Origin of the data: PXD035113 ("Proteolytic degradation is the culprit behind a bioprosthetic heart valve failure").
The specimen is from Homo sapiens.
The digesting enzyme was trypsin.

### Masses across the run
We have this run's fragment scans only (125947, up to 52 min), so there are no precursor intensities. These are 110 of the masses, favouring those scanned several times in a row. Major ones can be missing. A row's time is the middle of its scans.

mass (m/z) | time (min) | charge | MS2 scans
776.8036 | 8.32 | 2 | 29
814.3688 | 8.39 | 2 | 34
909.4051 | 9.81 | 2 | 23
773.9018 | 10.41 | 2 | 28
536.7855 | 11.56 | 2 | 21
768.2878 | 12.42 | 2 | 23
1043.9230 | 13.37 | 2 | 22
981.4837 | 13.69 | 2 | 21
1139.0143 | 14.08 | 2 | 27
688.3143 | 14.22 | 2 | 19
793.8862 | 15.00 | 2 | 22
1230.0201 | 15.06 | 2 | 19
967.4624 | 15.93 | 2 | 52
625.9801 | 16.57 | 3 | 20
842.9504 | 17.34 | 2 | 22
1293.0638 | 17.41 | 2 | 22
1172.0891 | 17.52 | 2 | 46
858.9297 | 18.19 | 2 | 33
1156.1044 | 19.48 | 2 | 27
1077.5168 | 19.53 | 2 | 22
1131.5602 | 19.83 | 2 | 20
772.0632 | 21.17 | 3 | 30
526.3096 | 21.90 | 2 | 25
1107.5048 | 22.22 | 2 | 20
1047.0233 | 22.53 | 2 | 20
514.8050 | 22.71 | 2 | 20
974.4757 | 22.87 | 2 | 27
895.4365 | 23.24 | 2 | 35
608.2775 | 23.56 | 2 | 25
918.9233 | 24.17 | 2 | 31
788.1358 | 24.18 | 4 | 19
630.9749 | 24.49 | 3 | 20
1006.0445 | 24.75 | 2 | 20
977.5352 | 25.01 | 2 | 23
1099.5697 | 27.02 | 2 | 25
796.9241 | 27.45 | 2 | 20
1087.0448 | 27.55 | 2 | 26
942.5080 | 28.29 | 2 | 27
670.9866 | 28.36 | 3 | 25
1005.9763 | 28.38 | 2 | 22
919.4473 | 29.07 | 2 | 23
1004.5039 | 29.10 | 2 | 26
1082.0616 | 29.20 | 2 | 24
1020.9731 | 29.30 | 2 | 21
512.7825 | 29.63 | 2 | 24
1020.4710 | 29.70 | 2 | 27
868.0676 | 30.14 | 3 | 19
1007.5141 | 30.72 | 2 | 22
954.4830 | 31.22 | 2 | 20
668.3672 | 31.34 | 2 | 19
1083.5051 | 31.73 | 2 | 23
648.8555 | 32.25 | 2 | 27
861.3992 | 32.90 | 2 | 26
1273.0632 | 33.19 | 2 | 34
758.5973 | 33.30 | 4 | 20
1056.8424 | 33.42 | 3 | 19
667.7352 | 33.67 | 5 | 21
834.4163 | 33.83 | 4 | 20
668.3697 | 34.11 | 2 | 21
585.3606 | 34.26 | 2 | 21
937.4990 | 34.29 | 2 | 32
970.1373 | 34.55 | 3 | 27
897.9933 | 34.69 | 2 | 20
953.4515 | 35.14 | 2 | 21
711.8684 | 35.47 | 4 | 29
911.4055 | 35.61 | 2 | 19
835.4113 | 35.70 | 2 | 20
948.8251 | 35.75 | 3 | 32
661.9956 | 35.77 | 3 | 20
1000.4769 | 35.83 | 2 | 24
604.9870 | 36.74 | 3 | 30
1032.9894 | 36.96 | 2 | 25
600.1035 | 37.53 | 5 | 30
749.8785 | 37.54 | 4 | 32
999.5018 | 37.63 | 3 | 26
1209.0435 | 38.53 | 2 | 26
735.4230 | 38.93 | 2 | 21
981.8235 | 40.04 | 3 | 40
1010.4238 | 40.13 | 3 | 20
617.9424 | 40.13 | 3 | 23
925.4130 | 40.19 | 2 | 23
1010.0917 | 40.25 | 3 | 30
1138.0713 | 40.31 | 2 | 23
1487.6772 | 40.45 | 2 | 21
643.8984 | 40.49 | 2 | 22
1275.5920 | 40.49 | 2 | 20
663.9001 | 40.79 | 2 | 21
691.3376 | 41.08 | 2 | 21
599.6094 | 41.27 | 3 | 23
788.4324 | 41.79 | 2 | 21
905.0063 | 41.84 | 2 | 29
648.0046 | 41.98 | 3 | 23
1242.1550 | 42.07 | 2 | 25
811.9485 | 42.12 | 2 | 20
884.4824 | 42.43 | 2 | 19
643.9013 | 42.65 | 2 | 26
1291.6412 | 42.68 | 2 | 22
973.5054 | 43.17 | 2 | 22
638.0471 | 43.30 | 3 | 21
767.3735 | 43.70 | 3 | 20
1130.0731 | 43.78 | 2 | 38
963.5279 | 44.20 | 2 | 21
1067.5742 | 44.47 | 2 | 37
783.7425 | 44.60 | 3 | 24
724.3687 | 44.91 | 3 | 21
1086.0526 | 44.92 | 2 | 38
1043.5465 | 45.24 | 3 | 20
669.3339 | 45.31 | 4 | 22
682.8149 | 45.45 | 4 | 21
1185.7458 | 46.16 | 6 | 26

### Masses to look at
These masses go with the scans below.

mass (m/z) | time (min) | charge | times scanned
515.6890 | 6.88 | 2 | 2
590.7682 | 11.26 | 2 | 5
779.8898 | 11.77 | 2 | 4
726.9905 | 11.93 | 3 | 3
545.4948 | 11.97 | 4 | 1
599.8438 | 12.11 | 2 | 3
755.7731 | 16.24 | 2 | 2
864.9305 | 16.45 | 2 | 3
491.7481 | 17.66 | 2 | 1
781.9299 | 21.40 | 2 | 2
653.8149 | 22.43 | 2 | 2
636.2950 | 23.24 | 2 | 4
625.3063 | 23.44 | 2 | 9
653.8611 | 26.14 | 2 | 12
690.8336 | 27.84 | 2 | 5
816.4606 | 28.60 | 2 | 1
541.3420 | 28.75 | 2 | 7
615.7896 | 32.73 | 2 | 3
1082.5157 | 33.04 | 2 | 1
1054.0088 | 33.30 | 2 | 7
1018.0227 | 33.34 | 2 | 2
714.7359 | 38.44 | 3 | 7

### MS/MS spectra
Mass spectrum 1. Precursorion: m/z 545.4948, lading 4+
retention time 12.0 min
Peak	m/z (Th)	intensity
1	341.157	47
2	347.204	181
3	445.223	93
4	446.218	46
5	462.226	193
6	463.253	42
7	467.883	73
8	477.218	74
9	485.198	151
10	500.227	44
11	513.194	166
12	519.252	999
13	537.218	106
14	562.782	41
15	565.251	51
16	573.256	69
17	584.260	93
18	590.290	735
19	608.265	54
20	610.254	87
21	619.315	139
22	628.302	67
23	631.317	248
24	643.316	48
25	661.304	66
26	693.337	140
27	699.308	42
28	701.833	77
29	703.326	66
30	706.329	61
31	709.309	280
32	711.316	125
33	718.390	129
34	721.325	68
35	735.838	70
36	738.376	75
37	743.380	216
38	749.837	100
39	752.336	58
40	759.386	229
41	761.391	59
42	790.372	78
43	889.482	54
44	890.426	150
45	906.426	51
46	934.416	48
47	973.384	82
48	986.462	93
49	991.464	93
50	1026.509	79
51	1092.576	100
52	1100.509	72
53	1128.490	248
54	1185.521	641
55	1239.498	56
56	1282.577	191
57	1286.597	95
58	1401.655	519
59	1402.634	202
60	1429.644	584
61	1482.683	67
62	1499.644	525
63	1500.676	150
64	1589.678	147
Candidate: TC(cam)NHPVPQHGGPFC(cam)AGDATR
Estimated probability: 0.99
Fragment annotation: 347.204 y3, 462.226 y4, 477.218 b13³⁺, 513.194 b4, 519.252 y5, 573.256 b16³⁺, 584.260 b11-H2O²⁺, 590.290 y6, 706.329 b13-H2O²⁺, 709.309 b6, 735.838 y14²⁺, 906.426 a8, 934.416 b8, 1100.509 a10, 1128.490 b10, 1185.521 b11, 1282.577 b12, 1401.655 a13, 1429.644 b13, 1589.678 b14

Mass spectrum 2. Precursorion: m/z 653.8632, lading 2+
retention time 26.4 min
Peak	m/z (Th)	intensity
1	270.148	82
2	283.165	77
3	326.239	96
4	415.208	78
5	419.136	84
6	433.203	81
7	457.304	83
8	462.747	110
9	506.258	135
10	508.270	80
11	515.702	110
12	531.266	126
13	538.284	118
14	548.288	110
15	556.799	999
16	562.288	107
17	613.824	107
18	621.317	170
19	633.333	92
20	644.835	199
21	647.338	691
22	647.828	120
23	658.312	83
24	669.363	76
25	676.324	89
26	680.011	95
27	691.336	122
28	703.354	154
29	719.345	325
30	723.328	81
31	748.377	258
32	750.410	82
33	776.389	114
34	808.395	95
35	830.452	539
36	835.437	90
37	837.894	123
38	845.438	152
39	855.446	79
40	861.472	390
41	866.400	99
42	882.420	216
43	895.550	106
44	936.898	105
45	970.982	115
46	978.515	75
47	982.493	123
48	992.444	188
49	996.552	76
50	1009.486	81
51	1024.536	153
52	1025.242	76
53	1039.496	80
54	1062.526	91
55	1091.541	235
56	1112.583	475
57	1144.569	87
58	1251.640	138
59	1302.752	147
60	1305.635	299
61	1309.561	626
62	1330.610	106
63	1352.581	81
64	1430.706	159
Candidate: unassigned

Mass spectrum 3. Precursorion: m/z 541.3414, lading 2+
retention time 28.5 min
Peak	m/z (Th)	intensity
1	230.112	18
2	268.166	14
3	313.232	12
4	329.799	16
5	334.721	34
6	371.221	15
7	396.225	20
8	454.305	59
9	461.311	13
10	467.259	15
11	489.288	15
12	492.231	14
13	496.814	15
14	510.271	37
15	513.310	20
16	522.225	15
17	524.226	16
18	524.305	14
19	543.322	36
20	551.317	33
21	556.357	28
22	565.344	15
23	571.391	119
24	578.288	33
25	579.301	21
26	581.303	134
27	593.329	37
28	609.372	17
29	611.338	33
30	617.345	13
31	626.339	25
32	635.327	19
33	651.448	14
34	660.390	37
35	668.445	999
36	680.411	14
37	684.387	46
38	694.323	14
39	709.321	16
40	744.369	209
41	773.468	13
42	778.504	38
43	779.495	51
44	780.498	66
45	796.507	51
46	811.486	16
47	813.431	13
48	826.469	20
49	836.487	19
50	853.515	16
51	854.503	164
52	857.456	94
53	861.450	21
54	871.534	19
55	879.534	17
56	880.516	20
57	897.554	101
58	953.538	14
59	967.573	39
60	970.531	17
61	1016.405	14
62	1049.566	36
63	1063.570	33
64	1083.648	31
Candidate: ALTQPLGLLR
Estimated probability: 0.75
Fragment annotation: 230.112 internal TQ, 268.166 b3-H2O, 334.721 y6²⁺, 396.225 b4-H2O, 496.814 y9-H2O²⁺, 571.391 y5, 668.445 y6, 796.507 y7, 879.534 y8-H2O, 880.516 y8-NH3, 897.554 y8

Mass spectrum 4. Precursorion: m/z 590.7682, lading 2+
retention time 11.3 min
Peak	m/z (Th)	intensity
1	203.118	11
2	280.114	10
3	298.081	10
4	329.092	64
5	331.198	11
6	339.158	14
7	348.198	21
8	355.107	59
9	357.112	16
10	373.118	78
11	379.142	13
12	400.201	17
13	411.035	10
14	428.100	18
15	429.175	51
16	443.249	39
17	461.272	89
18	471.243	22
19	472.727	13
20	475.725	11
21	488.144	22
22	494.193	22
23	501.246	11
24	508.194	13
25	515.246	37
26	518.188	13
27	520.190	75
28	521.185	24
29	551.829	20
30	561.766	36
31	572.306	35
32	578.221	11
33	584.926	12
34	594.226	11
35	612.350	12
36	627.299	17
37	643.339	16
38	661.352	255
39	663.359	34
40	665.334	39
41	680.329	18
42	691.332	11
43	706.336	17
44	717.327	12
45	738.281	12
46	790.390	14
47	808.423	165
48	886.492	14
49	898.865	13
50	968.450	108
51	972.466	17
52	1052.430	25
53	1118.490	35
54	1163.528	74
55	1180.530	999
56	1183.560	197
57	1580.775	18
Candidate: ET(-h2o)C(cam)FAEEGKK
Estimated probability: 0.25
Also possible: E(-h2o)TC(cam)FAEEGKK (0.15)
Fragment annotation (first sequence): 355.107 b3-H2O, 373.118 b3, 379.142 internal C(cam)FA, 461.272 y4, 475.725 y8-H2O²⁺, 520.190 b4, 572.306 y5-H2O, 643.339 y6-H2O, 661.352 y6, 808.423 y7, 968.450 y8, 1180.530 precursor

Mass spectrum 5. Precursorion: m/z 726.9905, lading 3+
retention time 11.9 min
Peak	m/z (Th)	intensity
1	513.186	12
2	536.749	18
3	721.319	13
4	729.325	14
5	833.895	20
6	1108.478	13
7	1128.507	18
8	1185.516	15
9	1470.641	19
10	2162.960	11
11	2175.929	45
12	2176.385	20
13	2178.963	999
Same neutral mass as scan 1, in a different charge state and at about the same time. Shared peaks include that scan's b4, b10 and b11.
Candidate: TC(cam)NHPVPQHGGPFC(cam)AGDATR
Estimated probability: 0.90
Fragment annotation: 513.186 b4, 721.319 precursor-NH3³⁺, 833.895 y16²⁺, 1108.478 y11, 1128.507 b10, 1185.516 b11, 1470.641 y14

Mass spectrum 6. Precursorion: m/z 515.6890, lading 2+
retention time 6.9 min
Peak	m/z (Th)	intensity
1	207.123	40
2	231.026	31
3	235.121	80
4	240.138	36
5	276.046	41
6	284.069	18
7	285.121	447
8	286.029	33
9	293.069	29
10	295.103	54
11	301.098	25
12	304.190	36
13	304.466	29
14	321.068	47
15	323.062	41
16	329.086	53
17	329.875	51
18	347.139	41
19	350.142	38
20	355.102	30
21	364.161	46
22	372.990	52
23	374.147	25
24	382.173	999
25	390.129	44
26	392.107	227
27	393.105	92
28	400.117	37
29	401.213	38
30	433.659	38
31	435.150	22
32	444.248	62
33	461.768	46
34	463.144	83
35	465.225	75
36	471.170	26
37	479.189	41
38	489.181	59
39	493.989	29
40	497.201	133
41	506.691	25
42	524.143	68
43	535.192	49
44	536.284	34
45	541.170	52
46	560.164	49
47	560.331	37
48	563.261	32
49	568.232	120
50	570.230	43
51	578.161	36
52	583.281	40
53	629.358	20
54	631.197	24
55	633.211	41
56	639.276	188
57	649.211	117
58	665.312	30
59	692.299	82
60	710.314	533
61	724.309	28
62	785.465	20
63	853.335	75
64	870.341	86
Candidate: C(cam)C(cam)AAADPHE
Estimated probability: 0.99
Fragment annotation: 207.123 internal PH-CO, 235.121 internal PH, 285.121 y2, 321.068 b2, 364.161 y3-H2O, 382.173 y3, 392.107 b3, 435.150 a4, 463.144 b4, 479.189 y4-H2O, 497.201 y4, 506.691 precursor-H2O²⁺, 568.232 y5, 631.197 b6-H2O, 639.276 y6, 649.211 b6, 692.299 y7-H2O, 710.314 y7, 870.341 y8

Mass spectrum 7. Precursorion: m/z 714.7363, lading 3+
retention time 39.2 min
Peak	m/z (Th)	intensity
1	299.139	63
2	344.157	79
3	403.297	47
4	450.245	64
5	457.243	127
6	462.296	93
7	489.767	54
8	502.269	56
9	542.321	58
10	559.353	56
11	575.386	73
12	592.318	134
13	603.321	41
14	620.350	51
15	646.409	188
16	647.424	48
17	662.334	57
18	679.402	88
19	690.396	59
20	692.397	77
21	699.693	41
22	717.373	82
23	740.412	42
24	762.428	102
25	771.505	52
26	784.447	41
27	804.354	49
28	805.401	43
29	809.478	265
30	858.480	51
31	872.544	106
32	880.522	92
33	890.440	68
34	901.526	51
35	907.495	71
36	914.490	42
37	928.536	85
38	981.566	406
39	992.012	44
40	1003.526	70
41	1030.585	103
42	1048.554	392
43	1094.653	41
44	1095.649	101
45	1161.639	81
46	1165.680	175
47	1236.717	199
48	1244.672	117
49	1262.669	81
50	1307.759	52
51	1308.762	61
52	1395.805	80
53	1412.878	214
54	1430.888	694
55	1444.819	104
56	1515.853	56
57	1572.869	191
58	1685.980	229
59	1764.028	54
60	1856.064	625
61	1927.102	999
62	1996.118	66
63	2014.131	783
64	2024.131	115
Candidate: (cam)-ASAGLLGAHAAAITAYALTLTK
Estimated probability: 0.80
Fragment annotation: 344.157 b4, 457.243 b5, 462.296 y4, 575.386 y5, 646.409 y6, 809.478 y7, 880.522 y8, 928.536 y19²⁺, 981.566 y9, 1048.554 b12, 1094.653 y10, 1161.639 b13, 1165.680 y11, 1236.717 y12, 1244.672 b14-H2O, 1262.669 b14, 1307.759 y13, 1308.762 y13 13C, 1444.819 y14, 1515.853 y15, 1572.869 y16, 1685.980 y17, 1856.064 y19, 1927.102 y20, 1996.118 b21, 2014.131 y21

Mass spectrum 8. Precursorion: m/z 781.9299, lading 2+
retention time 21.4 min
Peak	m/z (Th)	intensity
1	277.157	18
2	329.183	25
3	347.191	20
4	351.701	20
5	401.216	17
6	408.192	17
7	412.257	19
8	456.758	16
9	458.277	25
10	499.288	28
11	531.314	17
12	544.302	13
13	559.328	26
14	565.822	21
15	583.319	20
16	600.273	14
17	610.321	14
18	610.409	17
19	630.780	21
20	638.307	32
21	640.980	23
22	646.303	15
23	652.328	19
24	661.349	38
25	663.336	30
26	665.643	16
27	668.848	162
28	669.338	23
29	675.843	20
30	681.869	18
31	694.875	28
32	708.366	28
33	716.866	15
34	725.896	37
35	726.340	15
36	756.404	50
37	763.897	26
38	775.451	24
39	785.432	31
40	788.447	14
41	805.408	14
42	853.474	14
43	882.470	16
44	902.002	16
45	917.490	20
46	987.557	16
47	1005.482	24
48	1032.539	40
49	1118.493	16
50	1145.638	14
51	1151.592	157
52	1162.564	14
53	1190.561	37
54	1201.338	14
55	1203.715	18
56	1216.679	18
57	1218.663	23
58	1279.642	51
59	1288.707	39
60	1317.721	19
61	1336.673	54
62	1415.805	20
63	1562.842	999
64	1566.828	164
Candidate: LLGQFSEKELAAEK
Estimated probability: 0.90
Fragment annotation: 329.183 y3-H2O, 347.191 y3, 412.257 b4, 531.314 y5, 559.328 b5, 668.848 y12²⁺, 716.866 y13-NH3²⁺, 788.447 y7, 917.490 y8, 1032.539 b9, 1145.638 b10, 1151.592 y10, 1216.679 b11, 1279.642 y11, 1336.673 y12, 1562.842 precursor

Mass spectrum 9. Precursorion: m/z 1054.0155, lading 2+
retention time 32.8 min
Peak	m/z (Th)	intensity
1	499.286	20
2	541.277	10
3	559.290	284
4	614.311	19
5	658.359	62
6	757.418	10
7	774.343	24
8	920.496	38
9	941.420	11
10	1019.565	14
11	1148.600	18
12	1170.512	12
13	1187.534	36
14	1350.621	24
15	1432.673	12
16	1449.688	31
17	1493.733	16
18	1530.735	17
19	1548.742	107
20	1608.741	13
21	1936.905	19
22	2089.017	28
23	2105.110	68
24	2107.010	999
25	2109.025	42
Candidate: LGQSLDC(cam)NAEVYVVPWEK
Estimated probability: 0.99
Fragment annotation: 499.286 b5, 541.277 y4-H2O, 559.290 y4, 614.311 b6, 658.359 y5, 757.418 y6, 774.343 b7, 920.496 y7, 941.420 b9-H2O, 1019.565 y8, 1148.600 y9, 1170.512 b11-NH3, 1187.534 b11, 1350.621 b12, 1449.688 b13, 1493.733 y12, 1530.735 b14-H2O, 1548.742 b14, 1608.741 y13, 1936.905 y16, 2107.010 precursor

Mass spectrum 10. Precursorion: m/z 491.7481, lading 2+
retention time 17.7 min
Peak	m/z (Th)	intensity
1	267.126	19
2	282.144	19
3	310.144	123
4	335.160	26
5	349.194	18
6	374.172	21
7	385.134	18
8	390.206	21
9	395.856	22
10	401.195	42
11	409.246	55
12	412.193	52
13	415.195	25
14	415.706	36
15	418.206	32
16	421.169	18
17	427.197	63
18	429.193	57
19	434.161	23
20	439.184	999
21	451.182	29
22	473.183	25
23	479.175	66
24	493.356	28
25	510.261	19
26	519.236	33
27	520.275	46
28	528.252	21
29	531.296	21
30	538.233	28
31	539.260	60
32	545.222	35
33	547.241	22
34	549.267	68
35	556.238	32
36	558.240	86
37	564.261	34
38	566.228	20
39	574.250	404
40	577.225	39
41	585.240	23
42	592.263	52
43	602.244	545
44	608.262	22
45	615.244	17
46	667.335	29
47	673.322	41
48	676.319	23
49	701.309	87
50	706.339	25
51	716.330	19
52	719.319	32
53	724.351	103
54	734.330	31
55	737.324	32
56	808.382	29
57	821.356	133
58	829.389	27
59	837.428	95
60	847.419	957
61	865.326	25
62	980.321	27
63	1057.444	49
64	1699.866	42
Candidate: no confident match

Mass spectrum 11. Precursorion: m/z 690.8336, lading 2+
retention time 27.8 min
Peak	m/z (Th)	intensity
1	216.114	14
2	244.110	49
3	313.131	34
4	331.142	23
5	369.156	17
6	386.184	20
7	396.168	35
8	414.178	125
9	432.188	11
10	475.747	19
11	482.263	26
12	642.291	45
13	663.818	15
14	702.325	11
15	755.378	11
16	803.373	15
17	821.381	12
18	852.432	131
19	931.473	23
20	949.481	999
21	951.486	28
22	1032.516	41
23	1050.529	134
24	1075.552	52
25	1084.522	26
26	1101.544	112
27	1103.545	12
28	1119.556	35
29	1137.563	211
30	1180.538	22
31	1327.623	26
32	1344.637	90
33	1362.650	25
Candidate: GWSTPPIC(cam)SFTK
Estimated probability: 0.99
Fragment annotation: 216.114 a2, 244.110 b2, 313.131 b3-H2O, 331.142 b3, 414.178 b4-H2O, 432.188 b4, 482.263 y4, 642.291 y5, 702.325 internal PPIC(cam)SF, 755.378 y6, 852.432 y7, 931.473 y8-H2O, 949.481 y8, 1032.516 y9-H2O, 1050.529 y9, 1119.556 y10-H2O, 1137.563 y10

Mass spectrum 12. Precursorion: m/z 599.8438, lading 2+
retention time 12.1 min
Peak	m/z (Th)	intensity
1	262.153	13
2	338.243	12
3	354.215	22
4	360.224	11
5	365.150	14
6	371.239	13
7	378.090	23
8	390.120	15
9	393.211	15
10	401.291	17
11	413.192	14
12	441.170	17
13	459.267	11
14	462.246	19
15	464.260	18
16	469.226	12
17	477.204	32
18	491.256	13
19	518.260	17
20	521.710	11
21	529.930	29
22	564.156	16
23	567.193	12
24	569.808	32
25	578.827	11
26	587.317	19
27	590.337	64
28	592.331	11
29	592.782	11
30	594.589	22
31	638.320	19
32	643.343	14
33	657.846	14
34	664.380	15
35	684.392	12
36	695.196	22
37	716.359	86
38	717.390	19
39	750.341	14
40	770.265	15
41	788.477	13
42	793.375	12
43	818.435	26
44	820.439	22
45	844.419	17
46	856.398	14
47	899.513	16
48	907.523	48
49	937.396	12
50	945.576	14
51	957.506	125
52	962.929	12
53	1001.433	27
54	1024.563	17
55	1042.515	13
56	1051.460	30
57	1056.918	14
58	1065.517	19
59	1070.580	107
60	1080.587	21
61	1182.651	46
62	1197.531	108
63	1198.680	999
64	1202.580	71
Candidate: KLLQEDTPVR
Estimated probability: 0.99
Fragment annotation: 338.243 b3-NH3, 354.215 y3-NH3, 371.239 y3, 587.317 y5, 716.359 y6, 844.419 y7, 957.506 y8, 1024.563 b9, 1070.580 y9, 1198.680 precursor

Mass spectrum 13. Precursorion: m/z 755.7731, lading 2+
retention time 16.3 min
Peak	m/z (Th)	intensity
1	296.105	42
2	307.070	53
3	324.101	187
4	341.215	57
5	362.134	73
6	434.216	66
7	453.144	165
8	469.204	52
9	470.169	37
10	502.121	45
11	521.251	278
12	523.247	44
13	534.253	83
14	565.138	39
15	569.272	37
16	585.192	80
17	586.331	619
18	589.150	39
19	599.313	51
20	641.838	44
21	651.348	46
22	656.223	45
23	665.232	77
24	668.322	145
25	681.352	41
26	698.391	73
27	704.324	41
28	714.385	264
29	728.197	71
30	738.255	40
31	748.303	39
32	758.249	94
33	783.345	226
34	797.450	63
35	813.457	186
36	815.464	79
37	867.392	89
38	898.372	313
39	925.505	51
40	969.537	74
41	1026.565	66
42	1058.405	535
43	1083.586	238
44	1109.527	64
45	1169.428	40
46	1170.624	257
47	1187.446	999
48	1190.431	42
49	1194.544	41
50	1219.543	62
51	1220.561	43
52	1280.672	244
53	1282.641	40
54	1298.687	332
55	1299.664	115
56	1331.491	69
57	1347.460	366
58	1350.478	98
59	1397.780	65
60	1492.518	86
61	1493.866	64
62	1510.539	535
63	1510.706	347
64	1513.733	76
Candidate: YC(cam)EC(cam)DDFSC(cam)VR
Estimated probability: 0.99
Fragment annotation: 296.105 a2, 324.101 b2, 434.216 y3, 453.144 b3, 521.251 y4, 565.138 internal C(cam)EC(cam)D, 665.232 y10-H2O²⁺, 668.322 y5, 728.197 b5, 783.345 y6, 898.372 y7, 1058.405 y8, 1169.428 y9-H2O, 1187.446 y9, 1347.460 y10, 1510.539 precursor

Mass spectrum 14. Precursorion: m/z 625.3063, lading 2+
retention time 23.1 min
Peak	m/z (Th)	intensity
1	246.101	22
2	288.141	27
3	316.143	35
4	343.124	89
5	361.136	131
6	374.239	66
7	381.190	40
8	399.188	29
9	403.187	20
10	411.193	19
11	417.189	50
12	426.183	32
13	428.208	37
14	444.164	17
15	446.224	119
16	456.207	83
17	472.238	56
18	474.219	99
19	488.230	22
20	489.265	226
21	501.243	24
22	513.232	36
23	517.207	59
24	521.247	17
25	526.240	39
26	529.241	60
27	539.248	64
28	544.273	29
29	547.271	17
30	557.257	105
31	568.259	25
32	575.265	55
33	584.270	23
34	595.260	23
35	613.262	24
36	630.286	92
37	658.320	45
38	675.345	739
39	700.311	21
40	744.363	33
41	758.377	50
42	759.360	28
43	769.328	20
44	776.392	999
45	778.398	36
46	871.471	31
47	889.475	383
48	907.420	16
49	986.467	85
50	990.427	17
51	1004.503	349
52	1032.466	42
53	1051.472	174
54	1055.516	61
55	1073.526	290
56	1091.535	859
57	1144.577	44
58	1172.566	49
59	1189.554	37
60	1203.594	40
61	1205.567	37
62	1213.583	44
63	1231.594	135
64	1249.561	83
Candidate: SASDLTWDNLK
Estimated probability: 0.99
Fragment annotation: 343.124 b4-H2O, 361.136 b4, 374.239 y3, 446.224 a5, 456.207 b5-H2O, 472.238 y4-NH3, 474.219 b5, 489.265 y4, 517.207 internal TWDN, 529.241 internal WDNL, 547.271 a6, 557.257 b6-H2O, 575.265 b6, 658.320 y5-NH3, 675.345 y5, 758.377 y6-H2O, 759.360 y6-NH3, 776.392 y6, 871.471 y7-H2O, 889.475 y7, 1004.503 y8, 1073.526 y9-H2O, 1091.535 y9

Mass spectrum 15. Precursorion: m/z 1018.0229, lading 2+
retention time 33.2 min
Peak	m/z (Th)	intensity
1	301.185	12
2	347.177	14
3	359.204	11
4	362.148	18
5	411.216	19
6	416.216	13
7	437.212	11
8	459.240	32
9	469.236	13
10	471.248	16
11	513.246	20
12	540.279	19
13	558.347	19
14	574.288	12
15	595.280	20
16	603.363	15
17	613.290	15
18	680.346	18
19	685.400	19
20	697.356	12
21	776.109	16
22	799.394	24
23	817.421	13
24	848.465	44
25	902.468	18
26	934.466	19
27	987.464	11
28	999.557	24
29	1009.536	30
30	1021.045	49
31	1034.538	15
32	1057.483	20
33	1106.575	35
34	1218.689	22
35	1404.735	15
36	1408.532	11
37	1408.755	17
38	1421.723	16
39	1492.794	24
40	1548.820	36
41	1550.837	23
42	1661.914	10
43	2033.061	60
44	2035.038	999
Candidate: ASQGISSWLAWYQQKPGK
Estimated probability: 0.90
Fragment annotation: 301.185 y3, 613.290 b7-H2O, 685.400 y6, 848.465 y7, 1034.538 y8, 1404.735 y11, 2035.038 precursor

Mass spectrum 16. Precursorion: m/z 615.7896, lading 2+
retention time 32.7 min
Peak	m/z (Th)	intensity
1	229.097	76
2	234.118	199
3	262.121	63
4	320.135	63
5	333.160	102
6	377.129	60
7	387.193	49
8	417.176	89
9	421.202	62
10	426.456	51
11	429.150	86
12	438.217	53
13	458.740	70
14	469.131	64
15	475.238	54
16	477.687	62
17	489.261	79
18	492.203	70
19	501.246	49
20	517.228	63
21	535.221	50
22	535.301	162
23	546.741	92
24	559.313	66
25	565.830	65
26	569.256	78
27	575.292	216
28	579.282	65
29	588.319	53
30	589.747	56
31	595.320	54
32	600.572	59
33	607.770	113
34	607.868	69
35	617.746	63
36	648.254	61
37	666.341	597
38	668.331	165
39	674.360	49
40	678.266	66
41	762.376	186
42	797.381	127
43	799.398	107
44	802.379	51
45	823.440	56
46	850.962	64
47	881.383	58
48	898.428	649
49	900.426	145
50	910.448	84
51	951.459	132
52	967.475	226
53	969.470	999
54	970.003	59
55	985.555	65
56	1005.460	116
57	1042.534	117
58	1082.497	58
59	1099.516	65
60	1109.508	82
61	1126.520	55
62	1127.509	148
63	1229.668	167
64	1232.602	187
Candidate: NFATMMNFVR
Estimated probability: 0.99
Fragment annotation: 262.121 b2, 333.160 b3, 417.176 b4-NH3, 535.301 y4, 666.341 y5, 678.266 b6-H2O, 797.381 y6, 898.428 y7, 951.459 y8-H2O, 969.470 y8, 1099.516 y9-NH3

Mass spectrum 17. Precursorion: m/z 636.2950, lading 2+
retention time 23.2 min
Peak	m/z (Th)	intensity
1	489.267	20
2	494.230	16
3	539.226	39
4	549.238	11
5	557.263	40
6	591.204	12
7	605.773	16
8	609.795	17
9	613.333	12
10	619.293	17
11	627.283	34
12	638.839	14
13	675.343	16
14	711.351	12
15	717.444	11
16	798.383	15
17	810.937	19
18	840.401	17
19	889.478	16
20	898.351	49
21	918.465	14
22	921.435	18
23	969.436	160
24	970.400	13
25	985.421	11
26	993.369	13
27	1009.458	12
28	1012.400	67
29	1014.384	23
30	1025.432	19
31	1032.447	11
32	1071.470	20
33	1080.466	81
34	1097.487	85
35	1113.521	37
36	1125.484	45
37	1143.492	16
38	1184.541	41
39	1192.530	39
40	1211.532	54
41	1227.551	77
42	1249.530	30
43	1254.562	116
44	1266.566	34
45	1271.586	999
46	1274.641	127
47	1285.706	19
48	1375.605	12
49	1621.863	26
Candidate: SASDLTWDNLK and a sodium ion in place of a proton (+21.982 Da), position not fixed by the fragments
Estimated probability: 0.40
Fragment annotation: 489.267 y4, 557.263 y9²⁺, 675.343 y5, 889.478 y7, 898.351 b8, 1009.458 y8-NH3, 1012.400 b9, 1097.487 a10, 1113.521 y9, 1125.484 b10, 1271.586 precursor

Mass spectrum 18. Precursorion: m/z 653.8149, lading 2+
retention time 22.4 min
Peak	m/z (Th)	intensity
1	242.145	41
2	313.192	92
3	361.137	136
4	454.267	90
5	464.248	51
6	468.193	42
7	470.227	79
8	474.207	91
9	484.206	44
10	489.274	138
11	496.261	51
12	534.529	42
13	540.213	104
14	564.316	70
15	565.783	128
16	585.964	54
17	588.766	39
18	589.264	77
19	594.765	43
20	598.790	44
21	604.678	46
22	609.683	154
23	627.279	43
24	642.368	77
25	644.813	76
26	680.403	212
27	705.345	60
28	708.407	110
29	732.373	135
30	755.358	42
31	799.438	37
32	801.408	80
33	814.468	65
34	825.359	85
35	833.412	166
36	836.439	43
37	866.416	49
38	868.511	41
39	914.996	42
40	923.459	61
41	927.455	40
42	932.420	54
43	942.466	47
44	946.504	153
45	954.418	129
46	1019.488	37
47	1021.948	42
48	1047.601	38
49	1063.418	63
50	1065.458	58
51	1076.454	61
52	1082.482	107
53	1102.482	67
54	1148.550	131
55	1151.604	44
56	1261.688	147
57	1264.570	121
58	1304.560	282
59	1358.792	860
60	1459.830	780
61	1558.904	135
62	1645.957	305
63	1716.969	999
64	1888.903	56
Candidate: none found

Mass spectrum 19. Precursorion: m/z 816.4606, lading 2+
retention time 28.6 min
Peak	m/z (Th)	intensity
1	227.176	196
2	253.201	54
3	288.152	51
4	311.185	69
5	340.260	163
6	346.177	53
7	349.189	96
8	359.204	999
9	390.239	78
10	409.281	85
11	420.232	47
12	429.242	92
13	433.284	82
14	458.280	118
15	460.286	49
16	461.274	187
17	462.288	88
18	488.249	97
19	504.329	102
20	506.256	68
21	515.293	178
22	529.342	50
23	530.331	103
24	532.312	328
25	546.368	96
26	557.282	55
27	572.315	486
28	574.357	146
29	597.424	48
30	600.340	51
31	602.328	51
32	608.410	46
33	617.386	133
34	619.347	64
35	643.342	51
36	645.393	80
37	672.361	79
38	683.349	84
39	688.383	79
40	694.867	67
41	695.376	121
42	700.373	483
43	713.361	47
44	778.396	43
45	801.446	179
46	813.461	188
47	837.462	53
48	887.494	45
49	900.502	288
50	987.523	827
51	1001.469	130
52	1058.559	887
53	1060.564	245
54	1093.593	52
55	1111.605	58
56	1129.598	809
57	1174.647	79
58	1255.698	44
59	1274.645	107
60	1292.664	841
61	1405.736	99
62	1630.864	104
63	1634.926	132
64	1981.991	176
Candidate: IIYIATVEAFH(cam)VAK
Estimated probability: 0.25
Also possible: IIYIATVE(cam)AFHVAK (0.10)
Fragment annotation (first sequence): 227.176 b2, 390.239 b3, 461.274 internal IYIA, 574.357 b5, 694.867 y12-NH3²⁺, 1058.559 y9, 1111.605 y10-H2O, 1129.598 y10, 1405.736 y12

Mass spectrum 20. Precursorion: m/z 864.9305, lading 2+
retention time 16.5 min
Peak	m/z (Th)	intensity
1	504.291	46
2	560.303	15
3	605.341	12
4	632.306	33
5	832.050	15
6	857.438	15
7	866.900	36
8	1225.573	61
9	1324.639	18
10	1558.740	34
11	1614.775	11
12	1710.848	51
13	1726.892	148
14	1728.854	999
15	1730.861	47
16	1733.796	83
Candidate: LGPHVTTEYVGPSSER
Estimated probability: 0.90
Fragment annotation: 504.291 b5, 605.341 b6, 632.306 y6, 1225.573 y11, 1324.639 y12, 1558.740 y14, 1728.854 precursor

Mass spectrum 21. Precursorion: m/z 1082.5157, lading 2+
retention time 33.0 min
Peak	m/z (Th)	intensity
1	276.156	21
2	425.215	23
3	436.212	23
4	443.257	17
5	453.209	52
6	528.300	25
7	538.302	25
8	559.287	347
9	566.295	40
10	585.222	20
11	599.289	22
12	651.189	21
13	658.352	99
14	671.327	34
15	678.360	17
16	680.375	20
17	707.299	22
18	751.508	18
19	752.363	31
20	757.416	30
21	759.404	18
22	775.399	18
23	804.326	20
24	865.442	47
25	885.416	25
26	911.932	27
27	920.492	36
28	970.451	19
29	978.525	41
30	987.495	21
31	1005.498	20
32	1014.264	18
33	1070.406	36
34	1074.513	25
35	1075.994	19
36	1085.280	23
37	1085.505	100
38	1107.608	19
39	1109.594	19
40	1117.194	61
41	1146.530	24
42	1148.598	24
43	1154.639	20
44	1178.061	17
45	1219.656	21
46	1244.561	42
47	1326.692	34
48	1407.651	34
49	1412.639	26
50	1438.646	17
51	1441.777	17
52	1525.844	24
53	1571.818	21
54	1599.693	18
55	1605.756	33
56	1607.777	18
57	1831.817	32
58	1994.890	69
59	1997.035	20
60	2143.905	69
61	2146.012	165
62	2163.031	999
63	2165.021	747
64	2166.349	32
Candidate: (cam)-LGQSLDC(cam)NAEVYVVPWEK
Estimated probability: 0.35
Fragment annotation: 276.156 y2, 425.215 b4-H2O, 538.302 b5-H2O, 559.287 y4, 566.295 y9-NH3²⁺, 658.352 y5, 671.327 b6, 757.416 y6, 920.492 y7, 1148.598 y9, 1219.656 y10, 1244.561 b11, 1605.756 b14

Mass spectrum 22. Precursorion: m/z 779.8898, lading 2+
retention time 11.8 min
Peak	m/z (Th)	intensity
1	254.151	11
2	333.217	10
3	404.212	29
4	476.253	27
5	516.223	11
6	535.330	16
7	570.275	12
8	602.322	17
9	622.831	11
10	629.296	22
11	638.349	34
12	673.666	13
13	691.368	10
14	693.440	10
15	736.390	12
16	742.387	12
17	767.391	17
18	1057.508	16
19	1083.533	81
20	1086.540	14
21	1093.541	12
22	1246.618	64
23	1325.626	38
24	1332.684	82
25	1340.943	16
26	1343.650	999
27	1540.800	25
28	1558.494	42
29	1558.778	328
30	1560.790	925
Candidate: none found

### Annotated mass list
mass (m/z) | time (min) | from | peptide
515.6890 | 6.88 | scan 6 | C(cam)C(cam)AAADPHE
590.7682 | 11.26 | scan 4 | ET(-h2o)C(cam)FAEEGKK (only a guess)
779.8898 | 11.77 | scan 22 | unlabelled
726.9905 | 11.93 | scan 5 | TC(cam)NHPVPQHGGPFC(cam)AGDATR
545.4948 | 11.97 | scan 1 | TC(cam)NHPVPQHGGPFC(cam)AGDATR
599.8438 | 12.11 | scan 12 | KLLQEDTPVR
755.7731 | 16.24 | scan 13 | YC(cam)EC(cam)DDFSC(cam)VR
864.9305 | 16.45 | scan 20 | LGPHVTTEYVGPSSER
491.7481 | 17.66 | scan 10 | unlabelled
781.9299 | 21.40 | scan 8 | LLGQFSEKELAAEK
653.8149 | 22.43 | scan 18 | unlabelled
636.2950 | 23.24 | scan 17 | SASDLTWDNLK with a sodium ion in place of a proton (+21.982 Da) (unlocalised) (only a guess)
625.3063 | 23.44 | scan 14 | SASDLTWDNLK
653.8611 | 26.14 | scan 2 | unlabelled
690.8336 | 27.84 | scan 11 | GWSTPPIC(cam)SFTK
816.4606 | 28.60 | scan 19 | IIYIATVEAFH(cam)VAK (only a guess)
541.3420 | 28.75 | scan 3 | ALTQPLGLLR (uncertain)
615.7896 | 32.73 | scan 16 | NFATMMNFVR
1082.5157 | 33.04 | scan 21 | (cam)-LGQSLDC(cam)NAEVYVVPWEK (only a guess)
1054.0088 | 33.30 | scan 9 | LGQSLDC(cam)NAEVYVVPWEK
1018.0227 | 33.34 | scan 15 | ASQGISSWLAWYQQKPGK
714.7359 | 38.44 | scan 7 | (cam)-ASAGLLGAHAAAITAYALTLTK (uncertain)